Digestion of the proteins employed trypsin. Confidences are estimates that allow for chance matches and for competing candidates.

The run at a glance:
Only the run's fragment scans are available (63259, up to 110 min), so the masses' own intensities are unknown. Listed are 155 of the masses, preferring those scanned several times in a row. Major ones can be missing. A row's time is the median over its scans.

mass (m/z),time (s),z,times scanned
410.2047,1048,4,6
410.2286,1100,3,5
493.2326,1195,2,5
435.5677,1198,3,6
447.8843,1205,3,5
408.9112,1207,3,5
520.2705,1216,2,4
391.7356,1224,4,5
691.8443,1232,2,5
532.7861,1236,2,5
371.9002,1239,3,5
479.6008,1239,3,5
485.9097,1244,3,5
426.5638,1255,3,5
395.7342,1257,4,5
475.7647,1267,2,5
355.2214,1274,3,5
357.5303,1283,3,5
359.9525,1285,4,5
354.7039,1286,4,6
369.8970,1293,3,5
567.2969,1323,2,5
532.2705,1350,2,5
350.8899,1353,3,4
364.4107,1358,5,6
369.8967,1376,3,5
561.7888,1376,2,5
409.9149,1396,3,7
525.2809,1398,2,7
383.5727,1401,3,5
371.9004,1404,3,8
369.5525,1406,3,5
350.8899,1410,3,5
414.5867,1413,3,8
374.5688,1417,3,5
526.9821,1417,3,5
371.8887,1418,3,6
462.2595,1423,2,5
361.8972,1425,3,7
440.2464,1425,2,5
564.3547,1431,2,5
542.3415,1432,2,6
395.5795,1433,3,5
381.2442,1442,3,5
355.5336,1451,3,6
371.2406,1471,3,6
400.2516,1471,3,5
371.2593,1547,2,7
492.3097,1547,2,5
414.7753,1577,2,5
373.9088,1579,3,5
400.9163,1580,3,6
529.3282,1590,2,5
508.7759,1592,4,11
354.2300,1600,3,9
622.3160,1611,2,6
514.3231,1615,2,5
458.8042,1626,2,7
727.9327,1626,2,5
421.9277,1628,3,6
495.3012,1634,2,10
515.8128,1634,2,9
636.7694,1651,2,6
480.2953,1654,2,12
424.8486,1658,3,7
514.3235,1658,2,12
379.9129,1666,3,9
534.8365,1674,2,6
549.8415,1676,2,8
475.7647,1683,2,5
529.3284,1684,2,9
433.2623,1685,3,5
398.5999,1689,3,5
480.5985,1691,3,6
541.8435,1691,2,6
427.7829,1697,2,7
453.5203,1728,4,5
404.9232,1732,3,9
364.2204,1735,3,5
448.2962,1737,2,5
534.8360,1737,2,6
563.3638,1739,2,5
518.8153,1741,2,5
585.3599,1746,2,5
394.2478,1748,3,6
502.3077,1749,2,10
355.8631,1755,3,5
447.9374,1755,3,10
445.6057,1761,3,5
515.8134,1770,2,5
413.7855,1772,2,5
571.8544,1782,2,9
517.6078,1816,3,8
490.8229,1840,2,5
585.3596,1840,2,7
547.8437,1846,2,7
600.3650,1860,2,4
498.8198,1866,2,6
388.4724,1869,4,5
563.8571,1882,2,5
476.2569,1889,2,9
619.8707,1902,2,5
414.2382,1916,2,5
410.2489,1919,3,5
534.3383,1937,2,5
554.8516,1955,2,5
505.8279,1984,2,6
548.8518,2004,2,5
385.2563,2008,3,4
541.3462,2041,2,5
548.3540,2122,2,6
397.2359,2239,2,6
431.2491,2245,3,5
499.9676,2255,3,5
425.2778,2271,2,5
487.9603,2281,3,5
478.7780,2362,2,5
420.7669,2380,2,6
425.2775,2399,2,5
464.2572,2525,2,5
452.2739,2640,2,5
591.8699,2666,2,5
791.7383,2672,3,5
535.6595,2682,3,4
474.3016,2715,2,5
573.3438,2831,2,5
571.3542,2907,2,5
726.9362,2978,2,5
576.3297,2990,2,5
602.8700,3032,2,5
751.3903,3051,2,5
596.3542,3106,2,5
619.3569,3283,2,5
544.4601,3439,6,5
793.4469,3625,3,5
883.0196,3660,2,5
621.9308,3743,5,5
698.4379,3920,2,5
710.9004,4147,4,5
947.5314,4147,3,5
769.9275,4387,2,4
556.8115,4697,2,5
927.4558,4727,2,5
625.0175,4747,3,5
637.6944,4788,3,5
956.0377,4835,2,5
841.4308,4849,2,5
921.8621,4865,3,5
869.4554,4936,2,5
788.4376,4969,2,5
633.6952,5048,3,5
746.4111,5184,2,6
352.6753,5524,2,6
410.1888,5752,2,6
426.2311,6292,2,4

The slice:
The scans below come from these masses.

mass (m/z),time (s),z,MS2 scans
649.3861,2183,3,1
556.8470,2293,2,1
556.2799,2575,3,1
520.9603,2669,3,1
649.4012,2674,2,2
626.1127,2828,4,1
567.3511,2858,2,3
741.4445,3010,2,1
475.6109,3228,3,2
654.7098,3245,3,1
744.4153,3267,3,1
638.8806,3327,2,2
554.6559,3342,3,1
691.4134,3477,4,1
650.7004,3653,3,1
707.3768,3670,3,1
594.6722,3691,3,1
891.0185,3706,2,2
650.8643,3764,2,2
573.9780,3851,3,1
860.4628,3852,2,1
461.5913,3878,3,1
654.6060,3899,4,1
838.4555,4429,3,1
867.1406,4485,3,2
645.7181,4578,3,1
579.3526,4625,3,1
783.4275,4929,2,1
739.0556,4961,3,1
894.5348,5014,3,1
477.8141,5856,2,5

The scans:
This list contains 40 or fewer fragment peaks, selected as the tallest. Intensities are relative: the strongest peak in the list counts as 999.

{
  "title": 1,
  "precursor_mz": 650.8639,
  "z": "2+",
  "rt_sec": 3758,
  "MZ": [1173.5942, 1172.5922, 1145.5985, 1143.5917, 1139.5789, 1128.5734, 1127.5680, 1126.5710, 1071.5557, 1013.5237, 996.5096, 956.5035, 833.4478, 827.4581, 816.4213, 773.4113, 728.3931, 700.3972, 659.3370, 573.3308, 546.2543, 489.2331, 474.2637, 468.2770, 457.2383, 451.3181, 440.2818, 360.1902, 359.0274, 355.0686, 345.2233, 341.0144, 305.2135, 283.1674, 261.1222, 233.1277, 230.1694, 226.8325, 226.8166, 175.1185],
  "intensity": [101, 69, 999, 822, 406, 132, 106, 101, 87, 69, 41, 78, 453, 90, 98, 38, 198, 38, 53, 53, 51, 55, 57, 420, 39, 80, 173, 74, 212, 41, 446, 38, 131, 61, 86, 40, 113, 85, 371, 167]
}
Rank 1: (+304.21)-YPYVEGLR
P(correct): 0.99
Peak assignments:
m/z 175.1185: y1
m/z 305.2135: cleaved tag
m/z 345.2233: y3
m/z 360.1902: y6-NH3++
m/z 440.2818: a1
m/z 457.2383: y4-NH3
m/z 468.2770: b1
m/z 474.2637: y4
m/z 489.2331: internal PYVE
m/z 546.2543: internal PYVEG
m/z 573.3308: y5
m/z 659.3370: internal PYVEGL
m/z 700.3972: a3
m/z 728.3931: b3
m/z 816.4213: y7-NH3
m/z 827.4581: b4
m/z 833.4478: y7
m/z 956.5035: b5
m/z 1013.5237: b6

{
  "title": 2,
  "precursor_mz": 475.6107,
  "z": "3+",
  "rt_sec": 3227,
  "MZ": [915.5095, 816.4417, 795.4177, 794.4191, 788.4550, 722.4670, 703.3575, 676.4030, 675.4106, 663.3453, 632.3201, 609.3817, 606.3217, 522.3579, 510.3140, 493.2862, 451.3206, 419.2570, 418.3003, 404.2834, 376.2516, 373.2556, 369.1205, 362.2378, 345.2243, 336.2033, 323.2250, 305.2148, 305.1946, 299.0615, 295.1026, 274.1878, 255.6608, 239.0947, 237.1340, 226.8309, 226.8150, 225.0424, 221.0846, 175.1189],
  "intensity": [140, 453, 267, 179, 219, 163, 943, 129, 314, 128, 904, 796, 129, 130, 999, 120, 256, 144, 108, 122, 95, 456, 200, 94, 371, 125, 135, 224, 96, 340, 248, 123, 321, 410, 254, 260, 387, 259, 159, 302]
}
Rank 1: (+304.21)-Q(-17.03)TDAIVHVVR
P(correct): 0.70
Peak assignments:
m/z 175.1189: y1
m/z 237.1340: internal VH
m/z 255.6608: y4++
m/z 274.1878: y2
m/z 305.1946: y5++
m/z 305.2148: cleaved tag
m/z 336.2033: internal VHV
m/z 373.2556: y3
m/z 493.2862: y4-NH3
m/z 510.3140: y4
m/z 609.3817: y5
m/z 632.3201: b3
m/z 703.3575: b4
m/z 722.4670: y6
m/z 816.4417: b5
m/z 915.5095: b6

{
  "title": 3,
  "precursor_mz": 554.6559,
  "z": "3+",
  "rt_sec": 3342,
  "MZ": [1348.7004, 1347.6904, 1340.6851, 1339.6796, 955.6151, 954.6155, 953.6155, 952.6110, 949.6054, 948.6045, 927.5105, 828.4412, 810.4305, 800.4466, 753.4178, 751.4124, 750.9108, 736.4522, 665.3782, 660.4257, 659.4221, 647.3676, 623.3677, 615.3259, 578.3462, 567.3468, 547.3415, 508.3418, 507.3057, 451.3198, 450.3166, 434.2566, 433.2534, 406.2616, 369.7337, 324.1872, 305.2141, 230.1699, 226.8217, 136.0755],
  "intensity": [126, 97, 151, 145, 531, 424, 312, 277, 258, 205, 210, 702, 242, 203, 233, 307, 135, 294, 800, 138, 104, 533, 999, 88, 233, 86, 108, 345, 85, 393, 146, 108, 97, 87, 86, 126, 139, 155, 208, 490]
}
Rank 1: (+304.21)-YVVEEMRK(+304.21)
P(correct): 0.90
Peak assignments:
m/z 136.0755: Y immonium
m/z 305.2141: cleaved tag
m/z 369.7337: y3++
m/z 434.2566: y4++
m/z 451.3198: y1
m/z 567.3468: b2

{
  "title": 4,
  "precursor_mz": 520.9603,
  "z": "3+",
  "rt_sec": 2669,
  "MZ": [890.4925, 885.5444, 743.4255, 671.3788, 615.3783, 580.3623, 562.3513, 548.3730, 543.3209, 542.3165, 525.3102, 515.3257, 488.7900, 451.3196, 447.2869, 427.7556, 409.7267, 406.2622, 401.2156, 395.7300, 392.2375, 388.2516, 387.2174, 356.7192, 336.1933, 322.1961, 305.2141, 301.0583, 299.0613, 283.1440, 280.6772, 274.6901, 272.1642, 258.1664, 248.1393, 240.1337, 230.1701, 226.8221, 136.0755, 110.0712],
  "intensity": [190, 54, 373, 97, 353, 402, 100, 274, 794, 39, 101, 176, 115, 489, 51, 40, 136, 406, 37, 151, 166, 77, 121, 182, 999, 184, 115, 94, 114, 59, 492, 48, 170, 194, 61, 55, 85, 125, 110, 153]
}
Rank 1: (+304.21)-THQFYEK(+304.21)
P(correct): 0.99
Peak assignments:
m/z 110.0712: H immonium
m/z 136.0755: Y immonium
m/z 272.1642: b2++
m/z 305.2141: cleaved tag
m/z 336.1933: b3++
m/z 401.2156: b4-NH3++
m/z 406.2622: b1
m/z 409.7267: b4++
m/z 451.3196: y1
m/z 515.3257: a2
m/z 525.3102: b2-H2O
m/z 543.3209: b2
m/z 562.3513: y2-H2O
m/z 580.3623: y2
m/z 671.3788: b3
m/z 743.4255: y3
m/z 890.4925: y4

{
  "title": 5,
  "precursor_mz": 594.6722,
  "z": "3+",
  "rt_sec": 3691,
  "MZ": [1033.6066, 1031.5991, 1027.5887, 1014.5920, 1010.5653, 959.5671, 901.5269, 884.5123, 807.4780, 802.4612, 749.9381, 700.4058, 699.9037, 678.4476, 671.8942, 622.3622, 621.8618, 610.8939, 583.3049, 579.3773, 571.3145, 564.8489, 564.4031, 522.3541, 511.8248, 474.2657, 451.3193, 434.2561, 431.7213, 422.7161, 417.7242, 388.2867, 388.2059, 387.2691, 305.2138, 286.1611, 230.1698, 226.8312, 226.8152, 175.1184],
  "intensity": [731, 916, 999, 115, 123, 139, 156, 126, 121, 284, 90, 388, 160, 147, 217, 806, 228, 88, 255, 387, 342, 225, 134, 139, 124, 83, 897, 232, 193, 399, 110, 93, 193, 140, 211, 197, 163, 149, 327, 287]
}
Rank 1: (+304.21)-EHFGSLENLK(+304.21)
P(correct): 0.99
Peak assignments:
m/z 286.1611: b2++
m/z 305.2138: cleaved tag
m/z 388.2059: b4++
m/z 422.7161: b5-H2O++
m/z 431.7213: b5++
m/z 434.2561: b1
m/z 451.3193: y1
m/z 564.4031: y2
m/z 571.3145: b2
m/z 678.4476: y3

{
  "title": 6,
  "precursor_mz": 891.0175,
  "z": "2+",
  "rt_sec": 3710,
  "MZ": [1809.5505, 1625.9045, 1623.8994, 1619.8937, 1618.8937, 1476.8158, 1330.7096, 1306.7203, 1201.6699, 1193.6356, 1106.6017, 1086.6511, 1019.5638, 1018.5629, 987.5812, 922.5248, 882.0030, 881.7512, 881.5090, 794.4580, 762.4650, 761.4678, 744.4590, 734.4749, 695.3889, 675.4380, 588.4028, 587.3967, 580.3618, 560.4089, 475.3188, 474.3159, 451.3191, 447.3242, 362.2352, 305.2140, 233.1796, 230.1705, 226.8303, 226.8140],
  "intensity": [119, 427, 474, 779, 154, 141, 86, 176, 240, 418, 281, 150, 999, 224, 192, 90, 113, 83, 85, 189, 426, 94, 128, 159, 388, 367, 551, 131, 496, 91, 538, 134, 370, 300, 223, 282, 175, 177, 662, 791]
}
Rank 1: (+304.21)-GILSSPQVDEK(+304.21)
P(correct): 0.99
Peak assignments:
m/z 305.2140: cleaved tag
m/z 362.2352: b1
m/z 447.3242: a2
m/z 451.3191: y1
m/z 475.3188: b2
m/z 560.4089: a3
m/z 580.3618: y2
m/z 588.4028: b3
m/z 675.4380: b4
m/z 695.3889: y3
m/z 734.4749: a5
m/z 744.4590: b5-H2O
m/z 762.4650: b5
m/z 794.4580: y4
m/z 882.0030: prec-H2O++
m/z 922.5248: y5
m/z 987.5812: b7
m/z 1019.5638: y6
m/z 1086.6511: b8
m/z 1106.6017: y7
m/z 1193.6356: y8
m/z 1201.6699: b9
m/z 1306.7203: y9
m/z 1330.7096: b10

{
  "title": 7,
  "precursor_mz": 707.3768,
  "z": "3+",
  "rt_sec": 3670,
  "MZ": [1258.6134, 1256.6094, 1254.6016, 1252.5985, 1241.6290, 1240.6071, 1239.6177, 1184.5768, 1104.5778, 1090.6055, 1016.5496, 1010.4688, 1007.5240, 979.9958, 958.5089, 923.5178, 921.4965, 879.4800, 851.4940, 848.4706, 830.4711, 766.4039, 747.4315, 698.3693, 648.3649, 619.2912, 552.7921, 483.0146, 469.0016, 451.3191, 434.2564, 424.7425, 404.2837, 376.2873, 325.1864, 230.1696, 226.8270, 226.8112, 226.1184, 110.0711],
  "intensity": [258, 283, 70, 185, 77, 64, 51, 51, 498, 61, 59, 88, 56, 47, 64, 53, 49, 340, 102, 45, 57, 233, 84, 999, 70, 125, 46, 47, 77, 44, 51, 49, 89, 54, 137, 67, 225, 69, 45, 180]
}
Rank 1: (+304.21)-EFQGLHPQSTFVQAAR
P(correct): 0.90
Peak assignments:
m/z 110.0711: H immonium
m/z 434.2564: b1
m/z 552.7921: y10++
m/z 766.4039: b4
m/z 851.4940: a5
m/z 879.4800: b5
m/z 1007.5240: y9
m/z 1016.5496: b6
m/z 1104.5778: y10
m/z 1241.6290: y11

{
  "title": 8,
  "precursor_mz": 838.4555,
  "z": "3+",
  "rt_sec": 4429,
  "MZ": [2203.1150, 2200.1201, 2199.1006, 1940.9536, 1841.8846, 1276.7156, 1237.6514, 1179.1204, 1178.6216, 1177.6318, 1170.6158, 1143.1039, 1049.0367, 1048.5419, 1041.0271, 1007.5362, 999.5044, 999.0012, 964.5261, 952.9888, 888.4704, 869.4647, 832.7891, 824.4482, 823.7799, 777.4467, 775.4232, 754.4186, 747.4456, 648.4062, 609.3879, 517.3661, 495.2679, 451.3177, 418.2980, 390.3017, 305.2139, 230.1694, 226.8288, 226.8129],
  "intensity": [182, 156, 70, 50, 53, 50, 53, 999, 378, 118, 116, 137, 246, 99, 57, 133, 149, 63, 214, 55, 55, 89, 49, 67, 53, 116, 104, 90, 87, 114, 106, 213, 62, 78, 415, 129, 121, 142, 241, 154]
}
Rank 1: (+304.21)-LVMETEMVVGRPEEGTK(+304.21)
P(correct): 0.99
Peak assignments:
m/z 305.2139: cleaved tag
m/z 390.3017: a1
m/z 418.2980: b1
m/z 451.3177: y1
m/z 517.3661: b2
m/z 609.3879: y3
m/z 648.4062: b3
m/z 775.4232: b11++
m/z 777.4467: b4
m/z 832.7891: prec-NH3+++
m/z 888.4704: b13++
m/z 952.9888: b14++
m/z 964.5261: y6
m/z 999.0012: y15++
m/z 999.5044: y15++ isotope
m/z 1007.5362: b6
m/z 1048.5419: y16++
m/z 1049.0367: y16++ isotope
m/z 1237.6514: b8
m/z 1276.7156: y9

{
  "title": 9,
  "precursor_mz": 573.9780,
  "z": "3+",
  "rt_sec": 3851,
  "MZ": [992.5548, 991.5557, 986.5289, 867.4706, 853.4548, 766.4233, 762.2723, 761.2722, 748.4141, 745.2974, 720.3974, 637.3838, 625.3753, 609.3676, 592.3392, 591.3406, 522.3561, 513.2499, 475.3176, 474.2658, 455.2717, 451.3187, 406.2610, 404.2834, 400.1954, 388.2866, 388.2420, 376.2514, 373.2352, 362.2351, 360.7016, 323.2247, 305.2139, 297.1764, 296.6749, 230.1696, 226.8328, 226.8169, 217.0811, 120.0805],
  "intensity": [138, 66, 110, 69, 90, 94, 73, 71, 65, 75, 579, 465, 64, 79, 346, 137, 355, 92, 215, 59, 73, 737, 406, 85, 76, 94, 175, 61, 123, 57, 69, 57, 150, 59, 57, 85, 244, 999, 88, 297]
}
Rank 1: (+304.21)-TWQFSEN(+0.98)AK(+304.21)
P(correct): 0.99
Peak assignments:
m/z 120.0805: F immonium
m/z 217.0811: internal SE
m/z 305.2139: cleaved tag
m/z 406.2610: b1
m/z 451.3187: y1
m/z 522.3561: y2
m/z 592.3392: b2
m/z 637.3838: y3
m/z 720.3974: b3
m/z 748.4141: y4-H2O
m/z 766.4233: y4
m/z 853.4548: y5
m/z 867.4706: b4

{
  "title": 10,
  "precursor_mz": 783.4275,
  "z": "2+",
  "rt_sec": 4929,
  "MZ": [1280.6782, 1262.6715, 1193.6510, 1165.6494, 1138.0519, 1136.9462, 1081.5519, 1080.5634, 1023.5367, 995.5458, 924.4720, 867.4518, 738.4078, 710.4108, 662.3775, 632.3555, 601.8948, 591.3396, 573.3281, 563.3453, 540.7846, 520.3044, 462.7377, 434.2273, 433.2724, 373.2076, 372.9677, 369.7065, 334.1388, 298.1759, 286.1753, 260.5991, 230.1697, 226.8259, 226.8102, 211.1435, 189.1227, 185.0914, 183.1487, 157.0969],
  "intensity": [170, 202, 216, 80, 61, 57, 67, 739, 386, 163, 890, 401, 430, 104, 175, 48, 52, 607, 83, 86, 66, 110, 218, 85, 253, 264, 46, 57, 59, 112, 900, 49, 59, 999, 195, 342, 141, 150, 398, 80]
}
Rank 1: (+304.21)-QSAFEGVGLSPLG
P(correct): 0.99
Peak assignments:
m/z 157.0969: internal GV
m/z 183.1487: internal PL-CO
m/z 185.0914: internal SP
m/z 189.1227: y2
m/z 211.1435: internal PL
m/z 286.1753: y3
m/z 298.1759: internal LSP
m/z 334.1388: internal FEG
m/z 373.2076: y4
m/z 433.2724: b1
m/z 520.3044: b2
m/z 563.3453: a3
m/z 573.3281: b3-H2O
m/z 591.3396: b3
m/z 710.4108: a4
m/z 738.4078: b4
m/z 867.4518: b5
m/z 924.4720: b6
m/z 995.5458: a7
m/z 1023.5367: b7
m/z 1080.5634: b8
m/z 1165.6494: a9
m/z 1193.6510: b9
m/z 1262.6715: b10-H2O
m/z 1280.6782: b10

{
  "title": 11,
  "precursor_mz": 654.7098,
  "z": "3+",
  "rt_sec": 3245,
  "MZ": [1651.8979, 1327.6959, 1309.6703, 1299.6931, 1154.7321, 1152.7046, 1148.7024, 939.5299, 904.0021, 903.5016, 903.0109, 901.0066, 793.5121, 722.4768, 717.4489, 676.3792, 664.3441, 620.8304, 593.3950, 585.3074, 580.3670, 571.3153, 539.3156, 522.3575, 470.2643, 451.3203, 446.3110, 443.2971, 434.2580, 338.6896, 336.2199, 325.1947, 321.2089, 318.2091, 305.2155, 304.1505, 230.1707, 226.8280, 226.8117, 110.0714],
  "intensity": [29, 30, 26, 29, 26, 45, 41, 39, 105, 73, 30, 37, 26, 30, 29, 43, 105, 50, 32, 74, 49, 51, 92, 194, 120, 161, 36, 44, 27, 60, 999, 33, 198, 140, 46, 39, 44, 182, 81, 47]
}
Rank 1: (+304.21)-RLSYDTEASIAK(+304.21)
P(correct): 0.99
Peak assignments:
m/z 305.2155: cleaved tag
m/z 451.3203: y1
m/z 470.2643: b5++
m/z 522.3575: y2
m/z 585.3074: b7++
m/z 620.8304: b8++
m/z 664.3441: b9++
m/z 722.4768: y4
m/z 793.5121: y5
m/z 939.5299: b5
m/z 1299.6931: a9
m/z 1309.6703: b9-H2O
m/z 1327.6959: b9

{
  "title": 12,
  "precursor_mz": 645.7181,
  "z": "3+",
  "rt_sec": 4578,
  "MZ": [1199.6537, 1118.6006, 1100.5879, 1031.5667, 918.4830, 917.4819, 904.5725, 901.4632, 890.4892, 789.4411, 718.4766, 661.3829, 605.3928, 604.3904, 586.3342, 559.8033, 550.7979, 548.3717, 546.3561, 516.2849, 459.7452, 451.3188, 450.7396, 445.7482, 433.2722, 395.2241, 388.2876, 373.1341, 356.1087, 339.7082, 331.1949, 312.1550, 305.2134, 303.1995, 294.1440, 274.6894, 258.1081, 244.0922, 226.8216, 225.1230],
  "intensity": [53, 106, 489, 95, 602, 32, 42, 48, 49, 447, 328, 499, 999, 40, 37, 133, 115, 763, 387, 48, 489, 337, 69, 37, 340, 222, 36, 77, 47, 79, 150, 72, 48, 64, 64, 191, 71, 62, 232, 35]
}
Rank 1: (+304.21)-QIDQELSVLGPK(+304.21)
P(correct): 0.99
Peak assignments:
m/z 244.0922: internal DQ
m/z 258.1081: internal QE
m/z 274.6894: y2++
m/z 303.1995: y3++
m/z 305.2134: cleaved tag
m/z 373.1341: internal DQE
m/z 433.2722: b1
m/z 451.3188: y1
m/z 546.3561: b2
m/z 548.3717: y2
m/z 605.3928: y3
m/z 661.3829: b3
m/z 718.4766: y4
m/z 789.4411: b4
m/z 890.4892: a5
m/z 901.4632: b5-NH3
m/z 904.5725: y6
m/z 918.4830: b5
m/z 1031.5667: b6
m/z 1100.5879: b7-H2O
m/z 1118.6006: b7
m/z 1199.6537: b8-H2O

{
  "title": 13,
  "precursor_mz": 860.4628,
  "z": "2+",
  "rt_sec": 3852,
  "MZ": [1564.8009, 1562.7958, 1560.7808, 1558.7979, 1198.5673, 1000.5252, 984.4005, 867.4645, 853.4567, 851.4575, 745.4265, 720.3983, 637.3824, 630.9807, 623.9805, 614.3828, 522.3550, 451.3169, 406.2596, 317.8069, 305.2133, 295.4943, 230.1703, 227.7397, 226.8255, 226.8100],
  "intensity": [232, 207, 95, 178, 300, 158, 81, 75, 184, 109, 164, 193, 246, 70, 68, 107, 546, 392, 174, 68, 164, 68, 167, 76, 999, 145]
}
Same neutral mass as scan 9, at another charge and at about the same time. Recurring here: scan 9's b1, b3, b4, y1, y2, y3 and y5.
Rank 1: (+304.21)-TWQFSEN(+0.98)AK(+304.21)
P(correct): 0.99
Peak assignments:
m/z 305.2133: cleaved tag
m/z 406.2596: b1
m/z 451.3169: y1
m/z 522.3550: y2
m/z 637.3824: y3
m/z 720.3983: b3
m/z 851.4575: prec-H2O++
m/z 853.4567: y5
m/z 867.4645: b4
m/z 1000.5252: y6
m/z 1198.5673: b7

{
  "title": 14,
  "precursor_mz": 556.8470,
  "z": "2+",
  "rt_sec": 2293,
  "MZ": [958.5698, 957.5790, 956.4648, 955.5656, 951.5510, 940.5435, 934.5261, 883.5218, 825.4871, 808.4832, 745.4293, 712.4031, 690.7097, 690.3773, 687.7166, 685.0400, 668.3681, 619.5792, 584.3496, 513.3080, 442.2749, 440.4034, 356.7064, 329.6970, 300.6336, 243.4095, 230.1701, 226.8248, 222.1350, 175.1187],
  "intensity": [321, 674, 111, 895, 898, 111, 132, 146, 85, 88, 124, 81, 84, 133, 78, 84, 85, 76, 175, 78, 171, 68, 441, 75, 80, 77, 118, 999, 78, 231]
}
Rank 1: (+304.21)-HAAQLLR
P(correct): 0.98
Peak assignments:
m/z 175.1187: y1
m/z 356.7064: b4++
m/z 442.2749: b1
m/z 513.3080: b2
m/z 584.3496: b3
m/z 712.4031: b4
m/z 825.4871: b5

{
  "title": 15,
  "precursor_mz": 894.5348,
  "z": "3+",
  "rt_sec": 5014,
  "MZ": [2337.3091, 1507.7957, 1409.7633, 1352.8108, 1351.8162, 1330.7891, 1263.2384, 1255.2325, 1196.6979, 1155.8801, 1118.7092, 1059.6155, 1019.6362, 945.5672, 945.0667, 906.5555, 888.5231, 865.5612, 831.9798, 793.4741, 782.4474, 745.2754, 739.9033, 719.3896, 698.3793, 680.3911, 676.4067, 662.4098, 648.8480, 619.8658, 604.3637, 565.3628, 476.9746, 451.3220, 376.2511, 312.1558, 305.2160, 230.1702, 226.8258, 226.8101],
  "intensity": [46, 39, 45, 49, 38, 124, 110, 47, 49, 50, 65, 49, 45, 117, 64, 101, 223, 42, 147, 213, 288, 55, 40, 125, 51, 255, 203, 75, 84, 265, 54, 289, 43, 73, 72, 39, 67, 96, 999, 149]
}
Rank 1: (+304.21)-AIDDSK(+304.21)IPDVILIDGGK(+304.21)
P(correct): 0.99
Peak assignments:
m/z 305.2160: cleaved tag
m/z 312.1558: internal PDV
m/z 376.2511: b1
m/z 451.3220: y1
m/z 565.3628: y3
m/z 604.3637: b3
m/z 619.8658: b6++
m/z 676.4067: b7++
m/z 680.3911: y4
m/z 719.3896: b4
m/z 782.4474: b9++
m/z 793.4741: y5
m/z 831.9798: b10++
m/z 888.5231: b11++
m/z 906.5555: y6
m/z 945.0667: b12++
m/z 945.5672: b12++ isotope
m/z 1019.6362: y7
m/z 1118.7092: y8
m/z 1330.7891: y10
m/z 1351.8162: b7
m/z 1352.8108: b7 isotope

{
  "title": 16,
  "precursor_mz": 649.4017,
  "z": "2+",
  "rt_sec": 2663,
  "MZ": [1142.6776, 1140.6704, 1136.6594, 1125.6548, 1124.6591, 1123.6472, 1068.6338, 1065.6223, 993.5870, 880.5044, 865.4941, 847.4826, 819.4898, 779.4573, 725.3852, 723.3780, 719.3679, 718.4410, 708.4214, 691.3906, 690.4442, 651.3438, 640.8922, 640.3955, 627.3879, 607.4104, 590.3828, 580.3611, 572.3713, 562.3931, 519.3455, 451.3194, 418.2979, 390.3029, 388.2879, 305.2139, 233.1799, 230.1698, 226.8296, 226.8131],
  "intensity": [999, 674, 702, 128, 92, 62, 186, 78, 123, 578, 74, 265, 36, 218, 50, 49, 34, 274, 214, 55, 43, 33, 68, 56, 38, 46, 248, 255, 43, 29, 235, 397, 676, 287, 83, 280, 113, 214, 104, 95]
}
Rank 1: (+304.21)-LTAAGEK(+304.21)
P(correct): 0.98
Peak assignments:
m/z 305.2139: cleaved tag
m/z 390.3029: a1
m/z 418.2979: b1
m/z 451.3194: y1
m/z 519.3455: b2
m/z 562.3931: a3
m/z 572.3713: b3-H2O
m/z 580.3611: y2
m/z 590.3828: b3
m/z 640.3955: prec-H2O++
m/z 640.8922: prec-NH3++
m/z 690.4442: a5
m/z 691.3906: y4-NH3
m/z 708.4214: y4
m/z 718.4410: b5
m/z 779.4573: y5
m/z 819.4898: a6
m/z 847.4826: b6
m/z 880.5044: y6

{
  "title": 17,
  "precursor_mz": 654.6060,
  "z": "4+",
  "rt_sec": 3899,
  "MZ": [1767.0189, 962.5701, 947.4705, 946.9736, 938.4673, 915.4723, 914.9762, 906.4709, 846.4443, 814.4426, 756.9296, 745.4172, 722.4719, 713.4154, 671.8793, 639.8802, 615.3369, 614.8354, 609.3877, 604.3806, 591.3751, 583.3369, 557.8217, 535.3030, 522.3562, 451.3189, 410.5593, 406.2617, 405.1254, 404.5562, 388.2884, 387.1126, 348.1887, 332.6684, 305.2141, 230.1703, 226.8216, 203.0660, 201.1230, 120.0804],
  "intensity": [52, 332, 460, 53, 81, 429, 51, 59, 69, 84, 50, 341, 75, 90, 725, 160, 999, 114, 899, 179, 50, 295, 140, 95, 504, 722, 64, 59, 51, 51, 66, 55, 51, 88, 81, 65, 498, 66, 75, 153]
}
Rank 1: (+304.21)-TEM(+15.99)K(+304.21)DIFSDSDISAK(+304.21)
P(correct): 0.99
Peak assignments:
m/z 120.0804: F immonium
m/z 201.1230: internal IS
m/z 203.0660: internal SD
m/z 305.2141: cleaved tag
m/z 348.1887: internal IFS
m/z 405.1254: internal SDSD
m/z 406.2617: b1
m/z 451.3189: y1
m/z 522.3562: y2
m/z 535.3030: b2
m/z 557.8217: b4++
m/z 591.3751: y3-H2O
m/z 609.3877: y3
m/z 615.3369: b5++
m/z 671.8793: b6++
m/z 722.4719: y4
m/z 745.4172: b7++
m/z 846.4443: b9++
m/z 938.4673: b11-H2O++
m/z 947.4705: b11++

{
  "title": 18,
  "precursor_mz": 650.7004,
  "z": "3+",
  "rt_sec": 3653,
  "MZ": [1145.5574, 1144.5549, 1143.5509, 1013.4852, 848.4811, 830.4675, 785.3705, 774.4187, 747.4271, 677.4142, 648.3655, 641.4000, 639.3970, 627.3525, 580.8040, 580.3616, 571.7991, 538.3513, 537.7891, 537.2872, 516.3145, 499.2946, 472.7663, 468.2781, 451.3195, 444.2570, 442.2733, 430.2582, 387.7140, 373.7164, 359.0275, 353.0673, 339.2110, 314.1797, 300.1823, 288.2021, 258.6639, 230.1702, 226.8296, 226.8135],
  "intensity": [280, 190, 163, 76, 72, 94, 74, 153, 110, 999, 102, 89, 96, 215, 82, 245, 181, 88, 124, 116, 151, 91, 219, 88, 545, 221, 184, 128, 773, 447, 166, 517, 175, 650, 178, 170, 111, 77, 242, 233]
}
Rank 1: (+304.21)-HGQFLGESLPEK(+304.21)
P(correct): 0.99
Peak assignments:
m/z 314.1797: b3++
m/z 339.2110: y3++
m/z 387.7140: b4++
m/z 442.2733: b1
m/z 444.2570: b5++
m/z 451.3195: y1
m/z 472.7663: b6++
m/z 499.2946: b2
m/z 537.2872: b7++
m/z 537.7891: b7++ isotope
m/z 571.7991: b8-H2O++
m/z 580.3616: y2
m/z 580.8040: b8++
m/z 627.3525: b3
m/z 677.4142: y3
m/z 774.4187: b4

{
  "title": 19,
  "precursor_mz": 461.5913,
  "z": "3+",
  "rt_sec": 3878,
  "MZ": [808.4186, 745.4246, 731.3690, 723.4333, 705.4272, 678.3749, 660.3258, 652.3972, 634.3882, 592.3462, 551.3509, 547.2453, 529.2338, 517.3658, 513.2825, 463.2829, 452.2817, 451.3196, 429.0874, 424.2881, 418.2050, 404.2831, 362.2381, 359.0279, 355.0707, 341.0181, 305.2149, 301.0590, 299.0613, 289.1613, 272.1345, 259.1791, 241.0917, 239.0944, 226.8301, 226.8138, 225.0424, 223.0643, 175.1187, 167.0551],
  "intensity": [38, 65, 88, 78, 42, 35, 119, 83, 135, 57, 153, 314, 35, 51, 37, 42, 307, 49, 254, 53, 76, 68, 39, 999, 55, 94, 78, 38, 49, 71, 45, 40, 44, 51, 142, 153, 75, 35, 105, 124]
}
Rank 1: (+304.21)-FVTAIEENR
P(correct): 0.99
Peak assignments:
m/z 175.1187: y1
m/z 272.1345: y2-NH3
m/z 289.1613: y2
m/z 305.2149: cleaved tag
m/z 418.2050: y3
m/z 424.2881: a1
m/z 452.2817: b1
m/z 529.2338: y4-H2O
m/z 547.2453: y4
m/z 551.3509: b2
m/z 634.3882: b3-H2O
m/z 652.3972: b3
m/z 660.3258: y5
m/z 705.4272: b4-H2O
m/z 723.4333: b4
m/z 731.3690: y6

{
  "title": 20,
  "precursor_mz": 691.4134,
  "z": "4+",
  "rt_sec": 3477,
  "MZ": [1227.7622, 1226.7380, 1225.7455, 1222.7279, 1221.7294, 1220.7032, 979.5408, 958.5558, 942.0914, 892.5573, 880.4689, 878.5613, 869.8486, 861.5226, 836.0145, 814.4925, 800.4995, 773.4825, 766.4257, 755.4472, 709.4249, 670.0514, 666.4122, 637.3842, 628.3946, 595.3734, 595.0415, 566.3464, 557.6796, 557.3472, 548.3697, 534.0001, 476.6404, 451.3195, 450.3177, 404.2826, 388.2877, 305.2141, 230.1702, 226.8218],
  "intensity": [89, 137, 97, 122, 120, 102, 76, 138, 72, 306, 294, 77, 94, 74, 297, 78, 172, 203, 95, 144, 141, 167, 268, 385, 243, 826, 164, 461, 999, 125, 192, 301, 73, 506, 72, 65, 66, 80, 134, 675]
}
Rank 1: (+304.21)-K(+304.21)K(+304.21)EEATALVNEADK(+304.21)
P(correct): 0.99
Peak assignments:
m/z 305.2141: cleaved tag
m/z 451.3195: y1
m/z 476.6404: b4+++
m/z 534.0001: b6+++
m/z 557.6796: b7+++
m/z 566.3464: y2
m/z 595.3734: b8+++
m/z 628.3946: b9+++
m/z 637.3842: y3
m/z 666.4122: b10+++
m/z 709.4249: b11+++
m/z 766.4257: y4
m/z 800.4995: b6++
m/z 836.0145: b7++
m/z 880.4689: y5
m/z 892.5573: b8++
m/z 942.0914: b9++
m/z 979.5408: y6

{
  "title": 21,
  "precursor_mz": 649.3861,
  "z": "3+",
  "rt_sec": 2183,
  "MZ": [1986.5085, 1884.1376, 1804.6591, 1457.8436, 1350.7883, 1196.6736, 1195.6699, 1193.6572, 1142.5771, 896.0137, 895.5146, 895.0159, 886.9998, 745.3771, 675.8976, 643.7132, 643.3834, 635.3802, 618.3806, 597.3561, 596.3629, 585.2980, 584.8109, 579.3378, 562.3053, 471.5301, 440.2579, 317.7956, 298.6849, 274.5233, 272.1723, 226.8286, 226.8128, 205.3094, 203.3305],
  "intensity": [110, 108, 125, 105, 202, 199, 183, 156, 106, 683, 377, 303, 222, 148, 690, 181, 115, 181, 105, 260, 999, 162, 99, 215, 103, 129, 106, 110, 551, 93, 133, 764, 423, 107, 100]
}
Rank 1: (+304.21)-QK(+304.21)LEQDPARPR
P(correct): 0.90
Peak assignments:
m/z 272.1723: y2
m/z 298.6849: y5++
m/z 579.3378: y5-NH3
m/z 596.3629: y5
m/z 618.3806: b5++
m/z 643.3834: prec-H2O+++
m/z 643.7132: prec-NH3+++
m/z 675.8976: b6++
m/z 1350.7883: b6

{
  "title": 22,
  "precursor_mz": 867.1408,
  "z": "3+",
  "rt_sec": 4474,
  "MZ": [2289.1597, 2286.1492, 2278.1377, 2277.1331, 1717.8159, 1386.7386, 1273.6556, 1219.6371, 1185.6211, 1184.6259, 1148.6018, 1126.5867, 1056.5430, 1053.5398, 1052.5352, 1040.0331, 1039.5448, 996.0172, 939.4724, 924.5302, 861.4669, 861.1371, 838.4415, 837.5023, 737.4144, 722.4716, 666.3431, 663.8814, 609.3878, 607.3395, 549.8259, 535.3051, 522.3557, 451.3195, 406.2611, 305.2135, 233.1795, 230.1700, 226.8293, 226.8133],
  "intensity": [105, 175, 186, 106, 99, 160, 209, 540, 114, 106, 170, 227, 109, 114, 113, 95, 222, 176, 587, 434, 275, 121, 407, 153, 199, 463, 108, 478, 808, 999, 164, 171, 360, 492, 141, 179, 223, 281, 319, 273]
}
Relative to scan 17, this peptide measures about 15.99 Da lighter. Shared peaks include that scan's b1, b2, y1, y2, y3 and y4. Shifted by that mass, divided by the ion's charge: that scan's b4++ to 549.8259, b5++ to 607.3395, b6++ to 663.8814, b7++ to 737.4144, b9++ to 838.4415.
Rank 1: (+304.21)-TEMK(+304.21)DIFSDSDISAK(+304.21)
P(correct): 0.99
Peak assignments:
m/z 305.2135: cleaved tag
m/z 406.2611: b1
m/z 451.3195: y1
m/z 522.3557: y2
m/z 535.3051: b2
m/z 549.8259: b4++
m/z 607.3395: b5++
m/z 609.3878: y3
m/z 663.8814: b6++
m/z 666.3431: b3
m/z 722.4716: y4
m/z 737.4144: b7++
m/z 837.5023: y5
m/z 838.4415: b9++
m/z 861.1371: prec-H2O+++
m/z 861.4669: prec-NH3+++
m/z 924.5302: y6
m/z 939.4724: b11++
m/z 996.0172: b12++
m/z 1126.5867: y8
m/z 1273.6556: y9
m/z 1386.7386: y10

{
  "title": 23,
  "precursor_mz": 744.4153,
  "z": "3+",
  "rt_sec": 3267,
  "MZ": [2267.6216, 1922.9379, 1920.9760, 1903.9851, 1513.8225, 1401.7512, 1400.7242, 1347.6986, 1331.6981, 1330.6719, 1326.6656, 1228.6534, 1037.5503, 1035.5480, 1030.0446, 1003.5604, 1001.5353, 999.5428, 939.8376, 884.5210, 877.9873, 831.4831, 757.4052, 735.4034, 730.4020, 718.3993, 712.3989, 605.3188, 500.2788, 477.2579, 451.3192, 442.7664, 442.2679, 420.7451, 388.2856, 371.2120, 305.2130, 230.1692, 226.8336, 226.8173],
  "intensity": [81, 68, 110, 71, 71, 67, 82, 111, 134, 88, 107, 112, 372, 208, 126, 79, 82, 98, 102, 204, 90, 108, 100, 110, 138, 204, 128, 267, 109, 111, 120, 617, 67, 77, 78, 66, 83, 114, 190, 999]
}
Rank 1: (+304.21)-GDGAILTATQN(+0.98)GYGK(+304.21)R
P(correct): 0.85
Peak assignments:
m/z 305.2130: cleaved tag
m/z 442.7664: y5++
m/z 477.2579: b2
m/z 500.2788: y6++
m/z 605.3188: b4
m/z 718.3993: b5
m/z 757.4052: y11++
m/z 831.4831: b6
m/z 877.9873: y14++
m/z 884.5210: y5
m/z 999.5428: y6
m/z 1003.5604: b8
m/z 1228.6534: y8
m/z 1330.6719: b11-NH3
m/z 1347.6986: b11
m/z 1400.7242: y10
m/z 1513.8225: y11

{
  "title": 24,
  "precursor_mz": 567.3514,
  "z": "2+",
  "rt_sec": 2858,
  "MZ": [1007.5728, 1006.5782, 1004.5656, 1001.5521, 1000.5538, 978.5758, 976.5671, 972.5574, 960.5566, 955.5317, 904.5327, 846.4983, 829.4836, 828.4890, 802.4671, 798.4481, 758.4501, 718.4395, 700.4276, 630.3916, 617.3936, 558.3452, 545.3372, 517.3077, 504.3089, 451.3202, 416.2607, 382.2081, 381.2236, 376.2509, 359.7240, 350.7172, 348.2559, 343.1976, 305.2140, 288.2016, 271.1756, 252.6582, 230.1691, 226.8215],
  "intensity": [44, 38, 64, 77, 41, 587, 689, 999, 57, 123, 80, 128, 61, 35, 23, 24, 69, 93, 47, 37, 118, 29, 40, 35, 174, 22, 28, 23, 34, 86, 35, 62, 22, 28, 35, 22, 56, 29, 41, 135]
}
Rank 1: (+304.21)-AQLTQIR
P(correct): 0.99
Peak assignments:
m/z 271.1756: y2-NH3
m/z 288.2016: y2
m/z 305.2140: cleaved tag
m/z 343.1976: internal QLT
m/z 348.2559: a1
m/z 376.2509: b1
m/z 416.2607: y3
m/z 504.3089: b2
m/z 517.3077: y4
m/z 558.3452: prec-H2O++
m/z 617.3936: b3
m/z 630.3916: y5
m/z 700.4276: b4-H2O
m/z 718.4395: b4
m/z 758.4501: y6
m/z 828.4890: b5-H2O
m/z 846.4983: b5

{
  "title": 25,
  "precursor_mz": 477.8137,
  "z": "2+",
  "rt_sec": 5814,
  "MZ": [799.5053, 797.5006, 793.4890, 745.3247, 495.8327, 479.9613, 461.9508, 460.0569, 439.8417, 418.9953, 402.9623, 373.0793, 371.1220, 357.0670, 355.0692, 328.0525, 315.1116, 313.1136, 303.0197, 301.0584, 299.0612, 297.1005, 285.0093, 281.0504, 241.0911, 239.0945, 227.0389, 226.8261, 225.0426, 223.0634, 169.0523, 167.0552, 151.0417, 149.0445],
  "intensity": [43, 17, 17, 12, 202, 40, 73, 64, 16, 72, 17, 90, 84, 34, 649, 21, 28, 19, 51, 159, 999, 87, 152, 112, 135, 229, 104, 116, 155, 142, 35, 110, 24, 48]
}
Rank 1: unassigned

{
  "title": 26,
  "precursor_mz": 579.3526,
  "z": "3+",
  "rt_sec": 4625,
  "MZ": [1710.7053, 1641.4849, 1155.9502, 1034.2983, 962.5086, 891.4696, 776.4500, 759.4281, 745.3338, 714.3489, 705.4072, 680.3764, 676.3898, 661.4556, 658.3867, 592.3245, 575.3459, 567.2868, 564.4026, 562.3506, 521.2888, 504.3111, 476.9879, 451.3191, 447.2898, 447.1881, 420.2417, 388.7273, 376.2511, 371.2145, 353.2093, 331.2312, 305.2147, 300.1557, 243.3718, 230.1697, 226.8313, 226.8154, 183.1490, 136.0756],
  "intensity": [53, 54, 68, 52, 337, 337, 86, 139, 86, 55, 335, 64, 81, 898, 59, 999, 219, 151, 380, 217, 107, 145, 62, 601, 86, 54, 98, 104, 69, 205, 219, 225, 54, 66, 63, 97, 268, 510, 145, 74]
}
Rank 1: (+304.21)-DTAIADALPLK(+304.21)
P(correct): 0.99
Peak assignments:
m/z 300.1557: internal IAD
m/z 305.2147: cleaved tag
m/z 331.2312: y3++
m/z 420.2417: b1
m/z 451.3191: y1
m/z 521.2888: b2
m/z 564.4026: y2
m/z 592.3245: b3
m/z 661.4556: y3
m/z 705.4072: b4
m/z 776.4500: b5
m/z 891.4696: b6
m/z 962.5086: b7

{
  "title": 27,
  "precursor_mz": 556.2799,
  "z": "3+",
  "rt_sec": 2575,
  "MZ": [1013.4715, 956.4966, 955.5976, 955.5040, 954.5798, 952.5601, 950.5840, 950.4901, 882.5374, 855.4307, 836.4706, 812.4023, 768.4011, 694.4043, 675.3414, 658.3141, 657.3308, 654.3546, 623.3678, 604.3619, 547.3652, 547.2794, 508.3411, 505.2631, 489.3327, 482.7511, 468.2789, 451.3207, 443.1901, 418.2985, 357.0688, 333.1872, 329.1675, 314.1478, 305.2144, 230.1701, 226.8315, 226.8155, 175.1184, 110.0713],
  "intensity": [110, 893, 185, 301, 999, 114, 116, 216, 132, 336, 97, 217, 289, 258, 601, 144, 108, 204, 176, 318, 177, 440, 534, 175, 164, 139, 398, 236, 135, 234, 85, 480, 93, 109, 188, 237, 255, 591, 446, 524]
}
Rank 1: (+304.21)-YWNSHQVDSAR
P(correct): 0.99
Peak assignments:
m/z 110.0713: H immonium
m/z 175.1184: y1
m/z 305.2144: cleaved tag
m/z 329.1675: y6-H2O++
m/z 333.1872: y3
m/z 468.2789: b1
m/z 547.2794: y5
m/z 654.3546: b2
m/z 657.3308: y6-H2O
m/z 658.3141: y6-NH3
m/z 675.3414: y6
m/z 768.4011: b3
m/z 812.4023: y7
m/z 855.4307: b4
m/z 1013.4715: y9

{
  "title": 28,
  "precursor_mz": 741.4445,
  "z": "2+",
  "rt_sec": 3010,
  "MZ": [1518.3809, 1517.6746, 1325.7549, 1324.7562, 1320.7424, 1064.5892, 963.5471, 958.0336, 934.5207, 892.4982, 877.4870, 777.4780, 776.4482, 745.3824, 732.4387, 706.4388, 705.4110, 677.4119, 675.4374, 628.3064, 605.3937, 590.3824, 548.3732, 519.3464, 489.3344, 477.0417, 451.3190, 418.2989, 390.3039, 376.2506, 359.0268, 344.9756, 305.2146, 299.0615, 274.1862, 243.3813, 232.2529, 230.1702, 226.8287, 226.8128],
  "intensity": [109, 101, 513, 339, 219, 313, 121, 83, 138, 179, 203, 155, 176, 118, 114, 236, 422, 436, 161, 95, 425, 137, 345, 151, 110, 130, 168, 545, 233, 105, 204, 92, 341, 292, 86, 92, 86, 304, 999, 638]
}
Rank 1: (+304.21)-ITADATGPK(+304.21)
P(correct): 0.99
Peak assignments:
m/z 305.2146: cleaved tag
m/z 390.3039: a1
m/z 418.2989: b1
m/z 451.3190: y1
m/z 519.3464: b2
m/z 548.3732: y2
m/z 590.3824: b3
m/z 605.3937: y3
m/z 677.4119: a4
m/z 705.4110: b4
m/z 706.4388: y4
m/z 732.4387: prec-H2O++
m/z 776.4482: b5
m/z 777.4780: y5
m/z 877.4870: b6
m/z 892.4982: y6
m/z 934.5207: b7
m/z 963.5471: y7
m/z 1064.5892: y8

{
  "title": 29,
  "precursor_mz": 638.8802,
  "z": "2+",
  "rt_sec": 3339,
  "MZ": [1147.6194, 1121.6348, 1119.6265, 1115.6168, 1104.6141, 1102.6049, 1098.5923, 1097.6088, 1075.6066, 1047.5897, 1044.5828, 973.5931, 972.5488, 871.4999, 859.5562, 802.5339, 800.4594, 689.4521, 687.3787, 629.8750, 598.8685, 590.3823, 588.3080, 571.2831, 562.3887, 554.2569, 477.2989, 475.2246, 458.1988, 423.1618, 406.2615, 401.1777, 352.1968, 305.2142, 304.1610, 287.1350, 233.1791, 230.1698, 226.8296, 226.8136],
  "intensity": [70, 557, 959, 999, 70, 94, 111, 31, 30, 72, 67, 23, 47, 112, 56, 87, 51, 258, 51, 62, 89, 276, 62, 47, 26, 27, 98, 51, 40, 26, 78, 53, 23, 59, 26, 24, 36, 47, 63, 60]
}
Rank 1: (+304.21)-TALVLGNER
P(correct): 0.99
Peak assignments:
m/z 287.1350: y2-NH3
m/z 304.1610: y2
m/z 305.2142: cleaved tag
m/z 401.1777: y3-NH3
m/z 406.2615: b1
m/z 458.1988: y4-NH3
m/z 475.2246: y4
m/z 477.2989: b2
m/z 562.3887: a3
m/z 571.2831: y5-NH3
m/z 588.3080: y5
m/z 590.3823: b3
m/z 629.8750: prec-H2O++
m/z 687.3787: y6
m/z 689.4521: b4
m/z 800.4594: y7
m/z 802.5339: b5
m/z 859.5562: b6
m/z 871.4999: y8
m/z 973.5931: b7

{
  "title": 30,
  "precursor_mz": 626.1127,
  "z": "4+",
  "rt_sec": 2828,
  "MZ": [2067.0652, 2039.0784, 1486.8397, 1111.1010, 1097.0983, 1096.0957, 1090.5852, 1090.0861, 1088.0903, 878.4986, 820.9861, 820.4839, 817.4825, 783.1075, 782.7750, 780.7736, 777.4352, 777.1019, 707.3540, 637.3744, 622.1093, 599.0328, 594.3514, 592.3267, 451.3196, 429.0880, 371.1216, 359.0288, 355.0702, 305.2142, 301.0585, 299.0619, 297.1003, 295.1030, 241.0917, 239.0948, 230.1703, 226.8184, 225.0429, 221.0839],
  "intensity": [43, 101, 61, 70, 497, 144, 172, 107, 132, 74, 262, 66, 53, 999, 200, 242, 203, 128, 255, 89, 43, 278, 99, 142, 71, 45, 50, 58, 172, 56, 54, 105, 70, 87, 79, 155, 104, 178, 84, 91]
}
Rank 1: (+304.21)-ATDDHNK(+304.21)RVELYK(+304.21)
P(correct): 0.90
Peak assignments:
m/z 305.2142: cleaved tag
m/z 451.3196: y1
m/z 592.3267: b3
m/z 599.0328: y9+++
m/z 637.3744: y10+++
m/z 707.3540: b4

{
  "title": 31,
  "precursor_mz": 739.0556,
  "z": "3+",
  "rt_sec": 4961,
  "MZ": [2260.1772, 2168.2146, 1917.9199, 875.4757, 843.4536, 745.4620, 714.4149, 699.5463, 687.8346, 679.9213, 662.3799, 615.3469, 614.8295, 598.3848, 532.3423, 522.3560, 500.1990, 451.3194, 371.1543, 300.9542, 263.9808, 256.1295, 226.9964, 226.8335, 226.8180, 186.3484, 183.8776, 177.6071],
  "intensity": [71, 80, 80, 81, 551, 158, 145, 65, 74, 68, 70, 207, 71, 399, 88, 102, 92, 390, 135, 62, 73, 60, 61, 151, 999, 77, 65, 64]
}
Rank 1: not identified

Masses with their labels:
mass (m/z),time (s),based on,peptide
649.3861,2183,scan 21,(+304.21)-QK(+304.21)LEQDPARPR
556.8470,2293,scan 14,(+304.21)-HAAQLLR
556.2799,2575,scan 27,(+304.21)-YWNSHQVDSAR
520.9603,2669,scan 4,(+304.21)-THQFYEK(+304.21)
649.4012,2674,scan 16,(+304.21)-LTAAGEK(+304.21)
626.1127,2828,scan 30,(+304.21)-ATDDHNK(+304.21)RVELYK(+304.21)
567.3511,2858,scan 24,(+304.21)-AQLTQIR
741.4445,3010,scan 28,(+304.21)-ITADATGPK(+304.21)
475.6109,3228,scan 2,(+304.21)-Q(-17.03)TDAIVHVVR (uncertain)
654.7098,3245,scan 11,(+304.21)-RLSYDTEASIAK(+304.21)
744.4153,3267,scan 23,(+304.21)-GDGAILTATQN(+0.98)GYGK(+304.21)R
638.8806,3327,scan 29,(+304.21)-TALVLGNER
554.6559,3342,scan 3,(+304.21)-YVVEEMRK(+304.21)
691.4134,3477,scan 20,(+304.21)-K(+304.21)K(+304.21)EEATALVNEADK(+304.21)
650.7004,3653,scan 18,(+304.21)-HGQFLGESLPEK(+304.21)
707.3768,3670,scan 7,(+304.21)-EFQGLHPQSTFVQAAR
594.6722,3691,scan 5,(+304.21)-EHFGSLENLK(+304.21)
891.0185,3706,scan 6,(+304.21)-GILSSPQVDEK(+304.21)
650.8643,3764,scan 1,(+304.21)-YPYVEGLR
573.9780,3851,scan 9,(+304.21)-TWQFSEN(+0.98)AK(+304.21)
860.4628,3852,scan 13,(+304.21)-TWQFSEN(+0.98)AK(+304.21)
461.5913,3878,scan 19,(+304.21)-FVTAIEENR
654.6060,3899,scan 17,(+304.21)-TEM(+15.99)K(+304.21)DIFSDSDISAK(+304.21)
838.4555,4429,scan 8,(+304.21)-LVMETEMVVGRPEEGTK(+304.21)
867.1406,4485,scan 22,(+304.21)-TEMK(+304.21)DIFSDSDISAK(+304.21)
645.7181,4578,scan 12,(+304.21)-QIDQELSVLGPK(+304.21)
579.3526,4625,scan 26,(+304.21)-DTAIADALPLK(+304.21)
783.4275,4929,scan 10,(+304.21)-QSAFEGVGLSPLG
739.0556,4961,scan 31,unknown
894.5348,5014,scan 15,(+304.21)-AIDDSK(+304.21)IPDVILIDGGK(+304.21)
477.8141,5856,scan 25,unknown